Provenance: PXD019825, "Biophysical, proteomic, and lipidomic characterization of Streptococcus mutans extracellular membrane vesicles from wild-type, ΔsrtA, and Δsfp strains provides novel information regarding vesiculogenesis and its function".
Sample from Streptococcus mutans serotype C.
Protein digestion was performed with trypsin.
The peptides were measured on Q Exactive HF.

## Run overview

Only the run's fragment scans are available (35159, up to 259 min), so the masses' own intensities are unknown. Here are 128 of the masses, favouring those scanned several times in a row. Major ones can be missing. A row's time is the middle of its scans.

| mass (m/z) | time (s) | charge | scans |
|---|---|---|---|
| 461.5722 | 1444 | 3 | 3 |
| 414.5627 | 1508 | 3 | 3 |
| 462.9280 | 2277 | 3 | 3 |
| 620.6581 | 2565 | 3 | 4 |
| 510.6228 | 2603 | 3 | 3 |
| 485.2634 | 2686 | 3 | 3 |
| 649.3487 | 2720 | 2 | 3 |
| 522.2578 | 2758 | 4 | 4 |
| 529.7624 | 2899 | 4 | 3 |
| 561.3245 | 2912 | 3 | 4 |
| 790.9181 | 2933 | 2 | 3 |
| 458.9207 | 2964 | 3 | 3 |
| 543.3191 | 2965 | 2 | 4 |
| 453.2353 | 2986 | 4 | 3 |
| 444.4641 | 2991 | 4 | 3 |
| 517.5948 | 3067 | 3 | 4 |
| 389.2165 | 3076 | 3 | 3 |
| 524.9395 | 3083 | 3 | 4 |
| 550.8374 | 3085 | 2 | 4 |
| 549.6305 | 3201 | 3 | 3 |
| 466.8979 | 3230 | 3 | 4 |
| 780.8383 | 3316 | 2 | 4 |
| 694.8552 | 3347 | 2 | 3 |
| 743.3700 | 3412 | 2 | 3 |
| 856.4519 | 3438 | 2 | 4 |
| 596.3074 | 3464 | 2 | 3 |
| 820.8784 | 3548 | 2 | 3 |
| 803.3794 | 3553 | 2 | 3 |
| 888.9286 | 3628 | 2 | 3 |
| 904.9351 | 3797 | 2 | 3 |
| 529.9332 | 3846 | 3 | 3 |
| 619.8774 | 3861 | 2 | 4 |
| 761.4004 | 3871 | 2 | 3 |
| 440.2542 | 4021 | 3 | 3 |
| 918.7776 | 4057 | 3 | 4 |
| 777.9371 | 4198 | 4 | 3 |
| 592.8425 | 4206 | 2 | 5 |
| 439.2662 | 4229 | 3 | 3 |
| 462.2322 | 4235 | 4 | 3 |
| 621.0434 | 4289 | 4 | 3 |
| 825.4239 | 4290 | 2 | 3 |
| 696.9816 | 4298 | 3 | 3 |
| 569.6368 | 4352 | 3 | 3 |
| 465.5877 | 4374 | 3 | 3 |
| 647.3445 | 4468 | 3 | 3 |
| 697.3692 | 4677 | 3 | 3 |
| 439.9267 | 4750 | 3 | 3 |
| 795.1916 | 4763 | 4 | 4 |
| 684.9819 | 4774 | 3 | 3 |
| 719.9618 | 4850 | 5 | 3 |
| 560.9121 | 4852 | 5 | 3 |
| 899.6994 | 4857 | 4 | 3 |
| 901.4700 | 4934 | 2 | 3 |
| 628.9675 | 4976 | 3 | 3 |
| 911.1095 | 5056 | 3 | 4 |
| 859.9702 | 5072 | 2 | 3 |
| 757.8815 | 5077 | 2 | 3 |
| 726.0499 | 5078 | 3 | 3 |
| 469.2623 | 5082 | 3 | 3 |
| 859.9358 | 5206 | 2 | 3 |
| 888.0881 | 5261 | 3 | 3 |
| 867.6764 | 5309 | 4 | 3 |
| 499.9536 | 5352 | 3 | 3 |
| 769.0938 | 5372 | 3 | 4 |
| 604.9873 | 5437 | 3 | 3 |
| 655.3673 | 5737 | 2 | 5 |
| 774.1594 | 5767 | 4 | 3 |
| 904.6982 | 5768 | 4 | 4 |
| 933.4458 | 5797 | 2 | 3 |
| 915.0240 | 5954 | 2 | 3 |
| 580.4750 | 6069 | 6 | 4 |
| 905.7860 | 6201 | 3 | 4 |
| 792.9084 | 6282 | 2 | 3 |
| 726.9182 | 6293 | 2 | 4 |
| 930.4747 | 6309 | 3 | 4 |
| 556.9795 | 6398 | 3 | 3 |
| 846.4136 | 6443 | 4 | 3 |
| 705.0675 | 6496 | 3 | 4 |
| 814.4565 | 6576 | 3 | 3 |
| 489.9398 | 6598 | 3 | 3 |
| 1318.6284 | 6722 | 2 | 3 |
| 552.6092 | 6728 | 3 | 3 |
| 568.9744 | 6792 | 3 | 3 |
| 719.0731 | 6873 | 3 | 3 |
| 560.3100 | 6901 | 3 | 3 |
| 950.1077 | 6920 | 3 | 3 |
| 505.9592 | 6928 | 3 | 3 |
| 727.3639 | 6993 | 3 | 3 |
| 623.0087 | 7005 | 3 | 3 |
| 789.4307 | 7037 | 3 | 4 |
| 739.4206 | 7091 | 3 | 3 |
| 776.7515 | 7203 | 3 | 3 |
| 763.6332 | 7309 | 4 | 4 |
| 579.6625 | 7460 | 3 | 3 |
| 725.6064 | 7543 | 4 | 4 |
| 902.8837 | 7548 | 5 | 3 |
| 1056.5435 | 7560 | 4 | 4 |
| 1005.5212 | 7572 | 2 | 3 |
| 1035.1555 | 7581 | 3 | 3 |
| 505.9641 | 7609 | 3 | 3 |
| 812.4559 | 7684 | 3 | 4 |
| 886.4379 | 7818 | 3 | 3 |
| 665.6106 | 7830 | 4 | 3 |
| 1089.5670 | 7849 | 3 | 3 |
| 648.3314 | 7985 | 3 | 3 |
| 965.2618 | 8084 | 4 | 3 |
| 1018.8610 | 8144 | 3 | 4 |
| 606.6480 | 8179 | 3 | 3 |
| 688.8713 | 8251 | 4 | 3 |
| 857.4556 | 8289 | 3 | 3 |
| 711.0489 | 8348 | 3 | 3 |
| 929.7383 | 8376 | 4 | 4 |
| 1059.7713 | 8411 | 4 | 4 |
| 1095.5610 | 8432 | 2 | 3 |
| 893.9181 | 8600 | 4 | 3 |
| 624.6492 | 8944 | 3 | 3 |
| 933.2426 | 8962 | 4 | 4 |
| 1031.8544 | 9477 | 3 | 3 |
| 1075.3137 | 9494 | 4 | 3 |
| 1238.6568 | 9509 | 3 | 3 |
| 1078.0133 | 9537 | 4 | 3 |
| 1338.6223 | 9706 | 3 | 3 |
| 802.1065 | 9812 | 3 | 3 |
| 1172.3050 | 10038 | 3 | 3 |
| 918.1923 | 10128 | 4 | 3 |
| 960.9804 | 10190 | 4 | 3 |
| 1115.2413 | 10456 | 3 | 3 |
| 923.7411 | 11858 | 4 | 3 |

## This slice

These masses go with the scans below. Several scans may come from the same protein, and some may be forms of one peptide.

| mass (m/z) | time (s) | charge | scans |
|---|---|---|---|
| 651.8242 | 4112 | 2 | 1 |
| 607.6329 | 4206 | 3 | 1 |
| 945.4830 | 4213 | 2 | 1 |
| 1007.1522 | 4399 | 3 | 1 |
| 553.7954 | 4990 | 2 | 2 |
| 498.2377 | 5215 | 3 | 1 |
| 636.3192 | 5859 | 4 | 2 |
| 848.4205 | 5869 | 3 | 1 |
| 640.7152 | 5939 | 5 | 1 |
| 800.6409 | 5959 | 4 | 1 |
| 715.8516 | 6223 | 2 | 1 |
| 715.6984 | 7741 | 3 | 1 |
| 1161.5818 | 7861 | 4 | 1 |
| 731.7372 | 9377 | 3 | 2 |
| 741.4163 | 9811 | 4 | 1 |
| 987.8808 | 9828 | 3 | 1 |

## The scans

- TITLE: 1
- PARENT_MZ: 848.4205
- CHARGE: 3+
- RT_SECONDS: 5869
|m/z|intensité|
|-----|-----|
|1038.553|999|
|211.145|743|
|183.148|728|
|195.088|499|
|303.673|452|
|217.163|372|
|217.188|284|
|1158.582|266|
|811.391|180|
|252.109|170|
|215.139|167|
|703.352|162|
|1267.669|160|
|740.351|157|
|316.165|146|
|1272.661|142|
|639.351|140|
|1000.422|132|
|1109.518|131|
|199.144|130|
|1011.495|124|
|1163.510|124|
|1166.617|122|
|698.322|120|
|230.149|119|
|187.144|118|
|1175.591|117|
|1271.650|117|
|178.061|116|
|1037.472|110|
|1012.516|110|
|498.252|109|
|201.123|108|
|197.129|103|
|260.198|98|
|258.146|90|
Leading candidate: GHGFELGADDYLTKPFYLEELK picked at isotope +1, probability 0.90
From: Response regulator transcription factor (IGS65_002625, A0AAX1K4K9)
Annotation:
b2	195.088
b3	252.109
y2	260.198
b7	698.322
y8	1038.553
y10	1267.669

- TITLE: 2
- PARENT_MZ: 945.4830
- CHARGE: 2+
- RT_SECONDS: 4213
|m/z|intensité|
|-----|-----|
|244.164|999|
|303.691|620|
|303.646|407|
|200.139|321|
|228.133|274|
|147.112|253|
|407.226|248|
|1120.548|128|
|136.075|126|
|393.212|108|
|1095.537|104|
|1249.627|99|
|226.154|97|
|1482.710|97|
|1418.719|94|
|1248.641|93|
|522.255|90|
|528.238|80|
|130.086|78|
Leading candidate: none found

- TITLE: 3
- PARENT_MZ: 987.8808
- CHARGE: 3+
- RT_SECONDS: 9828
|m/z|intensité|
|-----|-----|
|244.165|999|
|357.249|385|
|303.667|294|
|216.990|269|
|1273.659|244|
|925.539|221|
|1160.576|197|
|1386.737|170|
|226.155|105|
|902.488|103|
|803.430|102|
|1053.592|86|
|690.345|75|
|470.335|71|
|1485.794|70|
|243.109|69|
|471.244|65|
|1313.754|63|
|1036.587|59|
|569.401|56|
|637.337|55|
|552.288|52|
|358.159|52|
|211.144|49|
Leading candidate: EVELLGKEFDLLVYFLQNQNVILPK, probability 0.99
From: Response regulator transcription factor (IGS65_002625, A0AAX1K4K9)
Annotation:
LP internal	211.144
y2-H2O	226.155
QN internal	243.109
y2	244.165
y3	357.249
b3	358.159
y4	470.335
b4	471.244
y5	569.401
b11^2+	637.337
y8	925.539
y9-NH3	1036.587
y9	1053.592
b10	1160.576
b11	1273.659
y11	1313.754
b12	1386.737
b13	1485.794

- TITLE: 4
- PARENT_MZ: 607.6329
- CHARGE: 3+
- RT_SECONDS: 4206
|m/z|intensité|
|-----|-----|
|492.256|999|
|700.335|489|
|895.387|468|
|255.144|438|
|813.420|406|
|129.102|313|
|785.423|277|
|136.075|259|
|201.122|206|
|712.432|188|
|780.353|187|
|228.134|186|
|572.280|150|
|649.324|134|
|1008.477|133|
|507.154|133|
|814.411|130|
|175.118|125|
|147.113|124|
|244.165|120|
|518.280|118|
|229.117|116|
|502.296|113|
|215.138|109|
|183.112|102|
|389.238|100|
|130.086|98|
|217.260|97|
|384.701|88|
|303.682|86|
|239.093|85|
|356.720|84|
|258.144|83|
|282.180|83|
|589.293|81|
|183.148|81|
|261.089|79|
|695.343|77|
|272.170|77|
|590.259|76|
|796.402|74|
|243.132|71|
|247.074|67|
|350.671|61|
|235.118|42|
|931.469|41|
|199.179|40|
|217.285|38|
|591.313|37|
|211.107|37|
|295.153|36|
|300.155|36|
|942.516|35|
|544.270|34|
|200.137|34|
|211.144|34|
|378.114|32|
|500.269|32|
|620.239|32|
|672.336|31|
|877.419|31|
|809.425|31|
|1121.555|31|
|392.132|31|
Leading candidate: ATRNEQLIDMMELEK, probability 0.99
From: Magnesium transporter CorA family protein (IGS65_009190, A0AAX1K2B5)
Annotation:
y1-H2O	129.102
y1-NH3	130.086
y1	147.113
y2-H2O	258.144
b6^2+	350.671
DMM internal	378.114
y3	389.238
MME internal	392.132
y4-H2O	500.269
DMME internal	507.154
y4	518.280
b5	572.280
y5	649.324
a6	672.336
b6	700.335
y6	780.353
a7	785.423
b7	813.420
y7	895.387
y8	1008.477
y9	1121.555

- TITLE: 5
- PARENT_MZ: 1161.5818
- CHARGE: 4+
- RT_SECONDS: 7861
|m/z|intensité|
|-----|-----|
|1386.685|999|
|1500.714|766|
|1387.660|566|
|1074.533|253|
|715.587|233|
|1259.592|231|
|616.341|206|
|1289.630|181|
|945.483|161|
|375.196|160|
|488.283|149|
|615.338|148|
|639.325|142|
Leading candidate: MKQMFLSTATEFKEIETFEPGAWINLVNPSQEESLQIAER picked at isotope +1, probability 0.50
From: Magnesium transporter CorA family protein (IGS65_009190, A0AAX1K2B5), if the peptide is right
Annotation:
y3	375.196
y4	488.283
y5	616.341
PGAWIN internal	639.325
y8	945.483
y9	1074.533
y11	1289.630
y12	1386.685
y13	1500.714

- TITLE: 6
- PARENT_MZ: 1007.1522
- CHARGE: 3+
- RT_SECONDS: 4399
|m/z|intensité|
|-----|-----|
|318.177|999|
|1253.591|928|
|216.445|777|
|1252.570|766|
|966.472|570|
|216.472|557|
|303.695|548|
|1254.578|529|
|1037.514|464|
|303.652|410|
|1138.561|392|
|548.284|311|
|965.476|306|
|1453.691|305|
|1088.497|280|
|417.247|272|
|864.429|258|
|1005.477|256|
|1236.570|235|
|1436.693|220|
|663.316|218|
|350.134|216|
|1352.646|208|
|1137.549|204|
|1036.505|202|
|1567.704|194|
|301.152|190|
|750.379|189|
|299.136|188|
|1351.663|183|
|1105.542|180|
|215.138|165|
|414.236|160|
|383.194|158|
Leading candidate: SGKFNENNLTYGELTVDTATNTTMVNGK, probability 0.90
From: Response regulator transcription factor (IGS65_002625, A0AAX1K4K9)
Annotation:
y3-NH3	301.152
y3	318.177
YGE internal	350.134
y4	417.247
y5	548.284
b6	663.316
y7	750.379
y8	864.429
y9	965.476
y10	1036.505
b10-NH3	1088.497
b10	1105.542
y11	1137.549
b23^2+	1236.570
y12	1252.570
y13	1351.663

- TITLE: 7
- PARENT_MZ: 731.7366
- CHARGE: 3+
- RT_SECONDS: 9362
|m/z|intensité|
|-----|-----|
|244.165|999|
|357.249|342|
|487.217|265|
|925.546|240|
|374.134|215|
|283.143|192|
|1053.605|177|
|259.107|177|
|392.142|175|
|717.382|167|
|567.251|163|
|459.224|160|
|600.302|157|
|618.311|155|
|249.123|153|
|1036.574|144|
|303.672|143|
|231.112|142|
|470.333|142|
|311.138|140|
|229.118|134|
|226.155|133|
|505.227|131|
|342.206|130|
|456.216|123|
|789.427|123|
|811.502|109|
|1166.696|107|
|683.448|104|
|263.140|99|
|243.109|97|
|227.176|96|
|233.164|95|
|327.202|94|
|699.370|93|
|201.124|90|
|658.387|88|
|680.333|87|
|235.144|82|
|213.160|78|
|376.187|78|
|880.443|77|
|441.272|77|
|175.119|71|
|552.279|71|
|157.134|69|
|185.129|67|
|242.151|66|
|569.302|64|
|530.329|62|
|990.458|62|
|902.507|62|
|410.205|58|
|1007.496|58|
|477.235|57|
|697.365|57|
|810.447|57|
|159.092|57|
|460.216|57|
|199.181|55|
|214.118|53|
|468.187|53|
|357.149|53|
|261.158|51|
Against scan 3, the neutral mass is about 768.43 Da lighter. The peaks in common include scan 3's y2, y3, y4, y8 and y9. Shifted by that mass: that scan's b10 to 392.142 (b3 here), b11 to 505.227 (b4 here), b12 to 618.311 (b5 here).
Leading candidate: EFDLLVYFLQNQNVILPK, probability 0.99
From: Response regulator transcription factor (IGS65_002625, A0AAX1K4K9)
Annotation:
LL-CO internal	199.181
DL-CO internal	201.124
LV internal	213.160
NV internal	214.118
y2-H2O	226.155
LL internal	227.176
DL internal	229.118
FL-CO internal	233.164
VY-CO internal	235.144
LQ internal	242.151
QN internal	243.109
y2	244.165
a2	249.123
b2-H2O	259.107
FL internal	261.158
VY internal	263.140
YF-CO internal	283.143
YF internal	311.138
NVI internal	327.202
NQN internal	357.149
y3	357.249
b3-H2O	374.134
FDL internal	376.187
b3	392.142
VYF internal	410.205
DLLV internal	441.272
NQNV internal	456.216
y4	470.333
a4	477.235
b4-H2O	487.217
b4	505.227
YFLQ internal	552.279
b5-H2O	600.302
b5	618.311
y6	683.448
b6-H2O	699.370
b6	717.382
y7	811.502
b7	880.443
y8	925.546
y9-NH3	1036.574
y9	1053.605
y10	1166.696

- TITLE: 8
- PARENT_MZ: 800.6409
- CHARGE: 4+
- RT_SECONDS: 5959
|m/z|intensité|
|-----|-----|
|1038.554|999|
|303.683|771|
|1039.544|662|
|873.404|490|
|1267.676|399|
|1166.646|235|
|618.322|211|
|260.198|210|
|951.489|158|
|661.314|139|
Leading candidate: EGLDDKGHGFELGADDYLTKPFYLEELK, probability 0.60
From: Response regulator transcription factor (IGS65_002625, A0AAX1K4K9), if the peptide is right
Annotation:
y2	260.198
y16^2+	951.489
y8	1038.554
y9	1166.646
y10	1267.676

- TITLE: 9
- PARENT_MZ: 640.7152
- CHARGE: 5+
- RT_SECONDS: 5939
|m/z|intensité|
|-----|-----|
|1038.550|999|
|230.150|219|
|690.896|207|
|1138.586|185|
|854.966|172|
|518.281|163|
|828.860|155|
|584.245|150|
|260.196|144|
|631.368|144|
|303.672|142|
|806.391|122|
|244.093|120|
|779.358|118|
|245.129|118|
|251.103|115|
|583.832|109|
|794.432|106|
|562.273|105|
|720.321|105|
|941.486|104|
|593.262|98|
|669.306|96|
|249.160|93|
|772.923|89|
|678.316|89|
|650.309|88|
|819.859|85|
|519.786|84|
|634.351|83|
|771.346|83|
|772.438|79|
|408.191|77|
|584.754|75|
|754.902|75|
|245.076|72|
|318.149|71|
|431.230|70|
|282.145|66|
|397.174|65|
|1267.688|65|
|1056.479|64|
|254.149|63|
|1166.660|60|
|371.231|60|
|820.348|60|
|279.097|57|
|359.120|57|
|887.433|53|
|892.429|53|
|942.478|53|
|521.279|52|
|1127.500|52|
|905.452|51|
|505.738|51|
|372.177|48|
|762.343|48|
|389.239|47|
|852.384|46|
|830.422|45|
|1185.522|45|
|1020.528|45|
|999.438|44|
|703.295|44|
Leading candidate: EGLDDKGHGFELGADDYLTKPFYLEELK, probability 0.99
From: Response regulator transcription factor (IGS65_002625, A0AAX1K4K9)
Annotation:
TK internal	230.150
GAD internal	244.093
PF internal	245.129
DY-CO internal	251.103
y2	260.196
DY internal	279.097
b3-H2O	282.145
GADD internal	359.120
y3-H2O	371.231
LEE internal	372.177
y3	389.239
b4-H2O	397.174
PFY internal	408.191
y4	518.281
y8^2+	519.786
PFYL internal	521.279
y9^2+	583.832
b11-NH3^2+	584.754
b11^2+	593.262
y5	631.368
y10^2+	634.351
b13-H2O^2+	669.306
b13^2+	678.316
y11^2+	690.896
b15-H2O^2+	762.343
b15^2+	771.346
PFYLEE internal	779.358
y6	794.432
b16-H2O^2+	819.859
b16-NH3^2+	820.348
b16^2+	828.860
b8	852.384
y7	941.486
y16-H2O^2+	942.478
y8-H2O	1020.528
y8	1038.550
b10	1056.479
y9	1166.660
b11	1185.522
y10	1267.688

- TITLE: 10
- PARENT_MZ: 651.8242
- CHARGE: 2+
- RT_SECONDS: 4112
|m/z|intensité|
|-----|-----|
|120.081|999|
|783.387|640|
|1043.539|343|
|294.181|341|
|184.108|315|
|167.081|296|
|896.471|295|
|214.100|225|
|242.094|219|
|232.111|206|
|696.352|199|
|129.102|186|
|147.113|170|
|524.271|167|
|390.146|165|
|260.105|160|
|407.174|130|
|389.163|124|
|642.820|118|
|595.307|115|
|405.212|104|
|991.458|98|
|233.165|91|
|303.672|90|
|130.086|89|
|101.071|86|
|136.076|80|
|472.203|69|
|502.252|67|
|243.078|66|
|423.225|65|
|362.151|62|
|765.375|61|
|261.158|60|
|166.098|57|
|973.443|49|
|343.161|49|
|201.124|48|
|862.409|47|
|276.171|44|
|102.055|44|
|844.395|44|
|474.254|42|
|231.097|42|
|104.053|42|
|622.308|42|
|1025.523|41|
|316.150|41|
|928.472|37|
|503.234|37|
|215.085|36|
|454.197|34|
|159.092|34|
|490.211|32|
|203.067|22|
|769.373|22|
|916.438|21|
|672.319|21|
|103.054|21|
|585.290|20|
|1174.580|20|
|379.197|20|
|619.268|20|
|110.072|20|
Leading candidate: QMFLSTATEFK, probability 0.99
From: Magnesium transporter CorA family protein (IGS65_009190, A0AAX1K2B5)
Annotation:
a1	101.071
imm. E	102.055
imm. M	104.053
imm. F	120.081
y1-H2O	129.102
y1-NH3	130.086
y1	147.113
LS internal	201.124
TE internal	231.097
a2	232.111
FL-CO internal	233.165
b2-H2O	242.094
b2-NH3	243.078
b2	260.105
FL internal	261.158
y2-H2O	276.171
y2	294.181
b3-H2O	389.163
b3-NH3	390.146
y3-H2O	405.212
b3	407.174
y3	423.225
b4-H2O	502.252
b4-NH3	503.234
y4	524.271
y5	595.307
p-H2O^2+	642.820
y6	696.352
y7-H2O	765.375
y7	783.387
b8-H2O	862.409
y8	896.471
b9-H2O	991.458
y9-H2O	1025.523
y9	1043.539
y10	1174.580

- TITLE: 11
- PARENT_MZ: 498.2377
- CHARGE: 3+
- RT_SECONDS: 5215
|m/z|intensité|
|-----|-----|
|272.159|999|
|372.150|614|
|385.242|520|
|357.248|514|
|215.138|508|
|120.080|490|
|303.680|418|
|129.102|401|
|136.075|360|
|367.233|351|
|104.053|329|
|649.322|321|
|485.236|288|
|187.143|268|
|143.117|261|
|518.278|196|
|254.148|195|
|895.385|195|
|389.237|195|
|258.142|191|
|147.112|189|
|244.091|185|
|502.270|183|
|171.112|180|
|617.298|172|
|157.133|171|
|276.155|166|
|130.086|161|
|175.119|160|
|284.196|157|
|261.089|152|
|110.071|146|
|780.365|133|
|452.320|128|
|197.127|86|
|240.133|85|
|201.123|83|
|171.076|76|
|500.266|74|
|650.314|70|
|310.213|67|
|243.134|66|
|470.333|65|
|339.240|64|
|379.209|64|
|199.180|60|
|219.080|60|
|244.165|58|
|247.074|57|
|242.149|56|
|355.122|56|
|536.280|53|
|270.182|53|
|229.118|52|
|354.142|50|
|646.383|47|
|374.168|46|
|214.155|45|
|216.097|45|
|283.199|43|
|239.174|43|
Relative to scan 4, the neutral mass is about 328.19 Da lighter. The peaks in common include scan 4's y1, y3, y4, y5, y6 and y7. Shifted by that mass: that scan's b5 to 244.091 (b2 here), b6 to 372.150 (b3 here), b7 to 485.236 (b4 here).
Leading candidate: NEQLIDMMELEK, probability 0.99
From: Magnesium transporter CorA family protein (IGS65_009190, A0AAX1K2B5)
Annotation:
imm. M	104.053
y1-H2O	129.102
y1-NH3	130.086
y1	147.112
a2	216.097
b2	244.091
y2-H2O	258.142
y2	276.155
b3-H2O	354.142
b3-NH3	355.122
b3	372.150
y3	389.237
b4	485.236
y4-H2O	500.266
y4	518.278
y5	649.322
y6	780.365
y7	895.385

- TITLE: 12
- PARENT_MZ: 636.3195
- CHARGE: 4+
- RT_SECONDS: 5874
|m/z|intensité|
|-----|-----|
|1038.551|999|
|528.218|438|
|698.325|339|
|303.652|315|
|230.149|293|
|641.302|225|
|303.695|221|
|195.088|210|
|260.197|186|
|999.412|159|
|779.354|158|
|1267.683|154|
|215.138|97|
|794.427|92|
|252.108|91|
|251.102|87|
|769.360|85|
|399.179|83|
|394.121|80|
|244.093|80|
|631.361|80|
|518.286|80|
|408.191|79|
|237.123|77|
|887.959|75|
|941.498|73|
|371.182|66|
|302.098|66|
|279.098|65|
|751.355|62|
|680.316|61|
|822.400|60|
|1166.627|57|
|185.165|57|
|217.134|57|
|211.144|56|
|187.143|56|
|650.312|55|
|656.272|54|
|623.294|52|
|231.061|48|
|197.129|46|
Against scan 9, this peptide measures about 657.29 Da lighter. Recurring here: scan 9's y2, y4, y5, y6, y7, y8 and y10. Shifted by that mass: scan 9's b8 to 195.088 (b2 here), b10 to 399.179 (b4 here), b11 to 528.218 (b5 here).
Leading candidate: GHGFELGADDYLTKPFYLEELK, probability 0.99
From: Response regulator transcription factor (IGS65_002625, A0AAX1K4K9)
Annotation:
LT-CO internal	187.143
b2	195.088
LT-H2O internal	197.129
LT internal	215.138
TK internal	230.149
DD internal	231.061
GAD internal	244.093
DY-CO internal	251.102
b3	252.108
y2	260.197
DY internal	279.098
ADD internal	302.098
a4	371.182
DDY internal	394.121
b4	399.179
PFY internal	408.191
y4	518.286
b5	528.218
b6-H2O	623.294
y5	631.361
b6	641.302
PFYLE internal	650.312
b7-H2O	680.316
b7	698.325
b8-H2O	751.355
b8	769.360
PFYLEE internal	779.354
y6	794.427
y7	941.498
b10	999.412
y8	1038.551
y9	1166.627
y10	1267.683

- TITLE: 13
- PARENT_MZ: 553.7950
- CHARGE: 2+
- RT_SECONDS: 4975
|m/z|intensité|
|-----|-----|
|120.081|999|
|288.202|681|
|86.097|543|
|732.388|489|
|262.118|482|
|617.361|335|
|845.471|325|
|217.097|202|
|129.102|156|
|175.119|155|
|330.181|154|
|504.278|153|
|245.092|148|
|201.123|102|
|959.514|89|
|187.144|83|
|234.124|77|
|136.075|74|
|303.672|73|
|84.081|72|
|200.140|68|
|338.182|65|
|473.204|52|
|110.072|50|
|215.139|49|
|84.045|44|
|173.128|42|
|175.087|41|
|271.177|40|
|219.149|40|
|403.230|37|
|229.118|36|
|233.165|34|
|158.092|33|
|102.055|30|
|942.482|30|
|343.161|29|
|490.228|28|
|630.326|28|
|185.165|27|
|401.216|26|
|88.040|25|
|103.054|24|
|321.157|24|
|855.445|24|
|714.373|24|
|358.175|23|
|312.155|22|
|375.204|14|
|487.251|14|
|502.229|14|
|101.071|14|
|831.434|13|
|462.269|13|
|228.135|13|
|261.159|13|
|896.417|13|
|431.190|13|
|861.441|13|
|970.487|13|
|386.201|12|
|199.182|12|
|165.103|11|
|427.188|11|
Leading candidate: FNIDITDLR, probability 0.99
From: Magnesium transporter CorA family protein (IGS65_009190, A0AAX1K2B5)
Annotation:
imm. L/I	86.097
imm. D	88.040
imm. F	120.081
y1-NH3	158.092
y1	175.119
IT-CO internal	187.144
NI-CO internal	200.140
ID-CO internal	201.123
IT internal	215.139
NI internal	228.135
ID internal	229.118
a2	234.124
b2-NH3	245.092
b2	262.118
y2-NH3	271.177
y2	288.202
NID internal	343.161
b3-NH3	358.175
b3	375.204
y3-NH3	386.201
y3	403.230
b4-NH3	473.204
y4-NH3	487.251
b4	490.228
y4	504.278
y5	617.361
y6-H2O	714.373
y6	732.388
y7	845.471
y8-NH3	942.482
y8	959.514

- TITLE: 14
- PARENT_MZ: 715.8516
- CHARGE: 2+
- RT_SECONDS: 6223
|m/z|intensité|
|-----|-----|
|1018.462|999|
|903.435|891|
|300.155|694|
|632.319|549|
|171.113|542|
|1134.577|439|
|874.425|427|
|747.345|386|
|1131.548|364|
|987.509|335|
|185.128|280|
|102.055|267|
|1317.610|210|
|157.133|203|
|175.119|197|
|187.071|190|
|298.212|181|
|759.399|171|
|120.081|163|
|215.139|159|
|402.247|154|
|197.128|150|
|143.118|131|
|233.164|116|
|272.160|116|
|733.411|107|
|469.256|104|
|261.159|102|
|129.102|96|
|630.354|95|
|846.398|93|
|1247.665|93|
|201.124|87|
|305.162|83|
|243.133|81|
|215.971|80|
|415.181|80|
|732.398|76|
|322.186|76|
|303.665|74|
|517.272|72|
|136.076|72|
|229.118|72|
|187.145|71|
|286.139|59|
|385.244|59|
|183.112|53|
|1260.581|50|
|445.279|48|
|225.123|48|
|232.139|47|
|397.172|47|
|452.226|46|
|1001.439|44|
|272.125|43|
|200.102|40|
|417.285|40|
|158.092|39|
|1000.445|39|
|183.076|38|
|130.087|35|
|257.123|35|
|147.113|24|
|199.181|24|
Leading candidate: LGEIDGVDYFFR, probability 0.99
From: Guanylate kinase (gmk, Q8DVK6)
Annotation:
imm. E	102.055
imm. F	120.081
imm. Y	136.076
a2	143.118
y1-NH3	158.092
b2	171.113
y1	175.119
GE internal	187.071
ID-CO internal	201.124
EI-CO internal	215.139
EI-H2O internal	225.123
ID internal	229.118
EI internal	243.133
DGV internal	272.125
a3	272.160
IDG internal	286.139
b3	300.155
y2-NH3	305.162
y2	322.186
GEID internal	415.181
y7^2+	452.226
y3	469.256
y4	632.319
y5	747.345
y7	903.435
y8-H2O	1000.445
y8-NH3	1001.439
y8	1018.462
y9	1131.548
y10	1260.581
y11	1317.610
Likely also present: AIIFIDEIDAVGR/2 at m/z 716.40, with b2 185.128, y2 232.139, b3 298.212, y4 402.247, b4 445.279, y5 517.272, y6 630.354, y7 759.399, y8 874.425, y9 987.509, y10 1134.577, y11 1247.665

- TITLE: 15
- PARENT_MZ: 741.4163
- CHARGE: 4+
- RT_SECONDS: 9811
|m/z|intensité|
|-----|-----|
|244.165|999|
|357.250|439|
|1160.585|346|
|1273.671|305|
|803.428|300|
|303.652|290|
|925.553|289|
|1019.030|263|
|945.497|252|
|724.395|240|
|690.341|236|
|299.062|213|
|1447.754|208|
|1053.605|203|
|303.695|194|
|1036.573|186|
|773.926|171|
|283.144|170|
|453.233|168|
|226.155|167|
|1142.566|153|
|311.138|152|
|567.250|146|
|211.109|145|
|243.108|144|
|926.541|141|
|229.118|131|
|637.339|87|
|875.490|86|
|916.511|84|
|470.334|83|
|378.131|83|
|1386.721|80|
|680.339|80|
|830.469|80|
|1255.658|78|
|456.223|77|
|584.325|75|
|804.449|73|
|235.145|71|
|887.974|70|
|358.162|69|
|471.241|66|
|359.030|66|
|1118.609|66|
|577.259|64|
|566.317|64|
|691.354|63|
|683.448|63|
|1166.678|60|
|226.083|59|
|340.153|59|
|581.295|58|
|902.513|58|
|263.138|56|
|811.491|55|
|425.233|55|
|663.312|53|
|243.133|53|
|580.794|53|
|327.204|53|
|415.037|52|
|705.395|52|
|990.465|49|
Leading candidate: EVELLGKEFDLLVYFLQNQNVILPK picked at isotope +1, probability 0.99
From: Response regulator transcription factor (IGS65_002625, A0AAX1K4K9)
Annotation:
b2-H2O	211.109
y2-H2O	226.155
b2	229.118
VY-CO internal	235.145
QN internal	243.108
EL internal	243.133
y2	244.165
VY internal	263.138
YF-CO internal	283.144
YF internal	311.138
NVI internal	327.204
b3-H2O	340.153
y3	357.250
b3	358.162
b4-H2O	453.233
NQNV internal	456.223
y4	470.334
b4	471.241
b5-H2O	566.317
b10^2+	580.794
b10^2+ 13C	581.295
b5	584.325
b11^2+	637.339
y6	683.448
y7	811.491
y8	925.553
y9-NH3	1036.573
y9	1053.605
b10-H2O	1142.566
b10	1160.585
y10	1166.678
b11-H2O	1255.658
b11	1273.671

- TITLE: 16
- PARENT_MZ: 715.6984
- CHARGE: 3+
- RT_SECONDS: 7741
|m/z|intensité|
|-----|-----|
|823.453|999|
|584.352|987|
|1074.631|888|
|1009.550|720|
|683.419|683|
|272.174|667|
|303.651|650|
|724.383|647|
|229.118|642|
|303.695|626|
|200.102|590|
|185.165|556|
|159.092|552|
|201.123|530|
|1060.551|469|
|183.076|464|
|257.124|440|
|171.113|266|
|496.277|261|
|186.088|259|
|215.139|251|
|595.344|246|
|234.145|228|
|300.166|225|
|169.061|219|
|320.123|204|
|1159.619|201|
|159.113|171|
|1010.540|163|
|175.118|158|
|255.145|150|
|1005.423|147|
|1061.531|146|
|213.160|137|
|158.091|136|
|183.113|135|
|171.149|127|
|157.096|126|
Leading candidate: IWGFDSDTTISVVEVYVSK, probability 0.90
From: Response regulator transcription factor (IGS65_002625, A0AAX1K4K9)
Annotation:
imm. W	159.092
y2	234.145
a2	272.174
b2	300.166
GFD internal	320.123
y4	496.277
y5	595.344
y6	724.383
y7	823.453
b9-H2O	1005.423
y9	1009.550

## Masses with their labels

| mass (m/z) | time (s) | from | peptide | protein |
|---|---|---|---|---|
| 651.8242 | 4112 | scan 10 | QMFLSTATEFK | Magnesium transporter CorA family protein (A0AAX1K2B5) |
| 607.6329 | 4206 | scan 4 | ATRNEQLIDMMELEK | Magnesium transporter CorA family protein (A0AAX1K2B5) |
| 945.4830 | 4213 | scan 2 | not assigned | - |
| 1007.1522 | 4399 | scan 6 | SGKFNENNLTYGELTVDTATNTTMVNGK | Response regulator transcription factor (A0AAX1K4K9) |
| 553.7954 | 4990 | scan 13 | FNIDITDLR | Magnesium transporter CorA family protein (A0AAX1K2B5) |
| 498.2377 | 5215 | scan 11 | NEQLIDMMELEK | Magnesium transporter CorA family protein (A0AAX1K2B5) |
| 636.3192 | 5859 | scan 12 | GHGFELGADDYLTKPFYLEELK | Response regulator transcription factor (A0AAX1K4K9) |
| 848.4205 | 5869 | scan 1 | GHGFELGADDYLTKPFYLEELK picked at isotope +1 | Response regulator transcription factor (A0AAX1K4K9) |
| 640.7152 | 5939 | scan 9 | EGLDDKGHGFELGADDYLTKPFYLEELK | Response regulator transcription factor (A0AAX1K4K9) |
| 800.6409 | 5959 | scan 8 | EGLDDKGHGFELGADDYLTKPFYLEELK (uncertain) | Response regulator transcription factor (A0AAX1K4K9), if the peptide is right |
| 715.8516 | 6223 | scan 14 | LGEIDGVDYFFR | gmk |
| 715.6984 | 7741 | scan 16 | IWGFDSDTTISVVEVYVSK | Response regulator transcription factor (A0AAX1K4K9) |
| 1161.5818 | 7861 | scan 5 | MKQMFLSTATEFKEIETFEPGAWINLVNPSQEESLQIAER picked at isotope +1 (uncertain) | Magnesium transporter CorA family protein (A0AAX1K2B5), if the peptide is right |
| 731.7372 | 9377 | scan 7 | EFDLLVYFLQNQNVILPK | Response regulator transcription factor (A0AAX1K4K9) |
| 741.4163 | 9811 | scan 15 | EVELLGKEFDLLVYFLQNQNVILPK picked at isotope +1 | Response regulator transcription factor (A0AAX1K4K9) |
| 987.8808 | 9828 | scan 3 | EVELLGKEFDLLVYFLQNQNVILPK | Response regulator transcription factor (A0AAX1K4K9) |

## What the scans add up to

- Scans 1, 3, 6, 7, 9, 12, 15 and 16: 6 peptides of Response regulator transcription factor (IGS65_002625, A0AAX1K4K9). These scans cover residues 82-109, 119-171 and 178-196 of its 224 residues. Scan 8 may belong here too.
- Scans 4, 10, 11 and 13: 4 peptides of Magnesium transporter CorA family protein (IGS65_009190, A0AAX1K2B5). These scans cover residues 3-13, 41-49 and 162-176 of its 314 residues. Scan 5 may belong here too.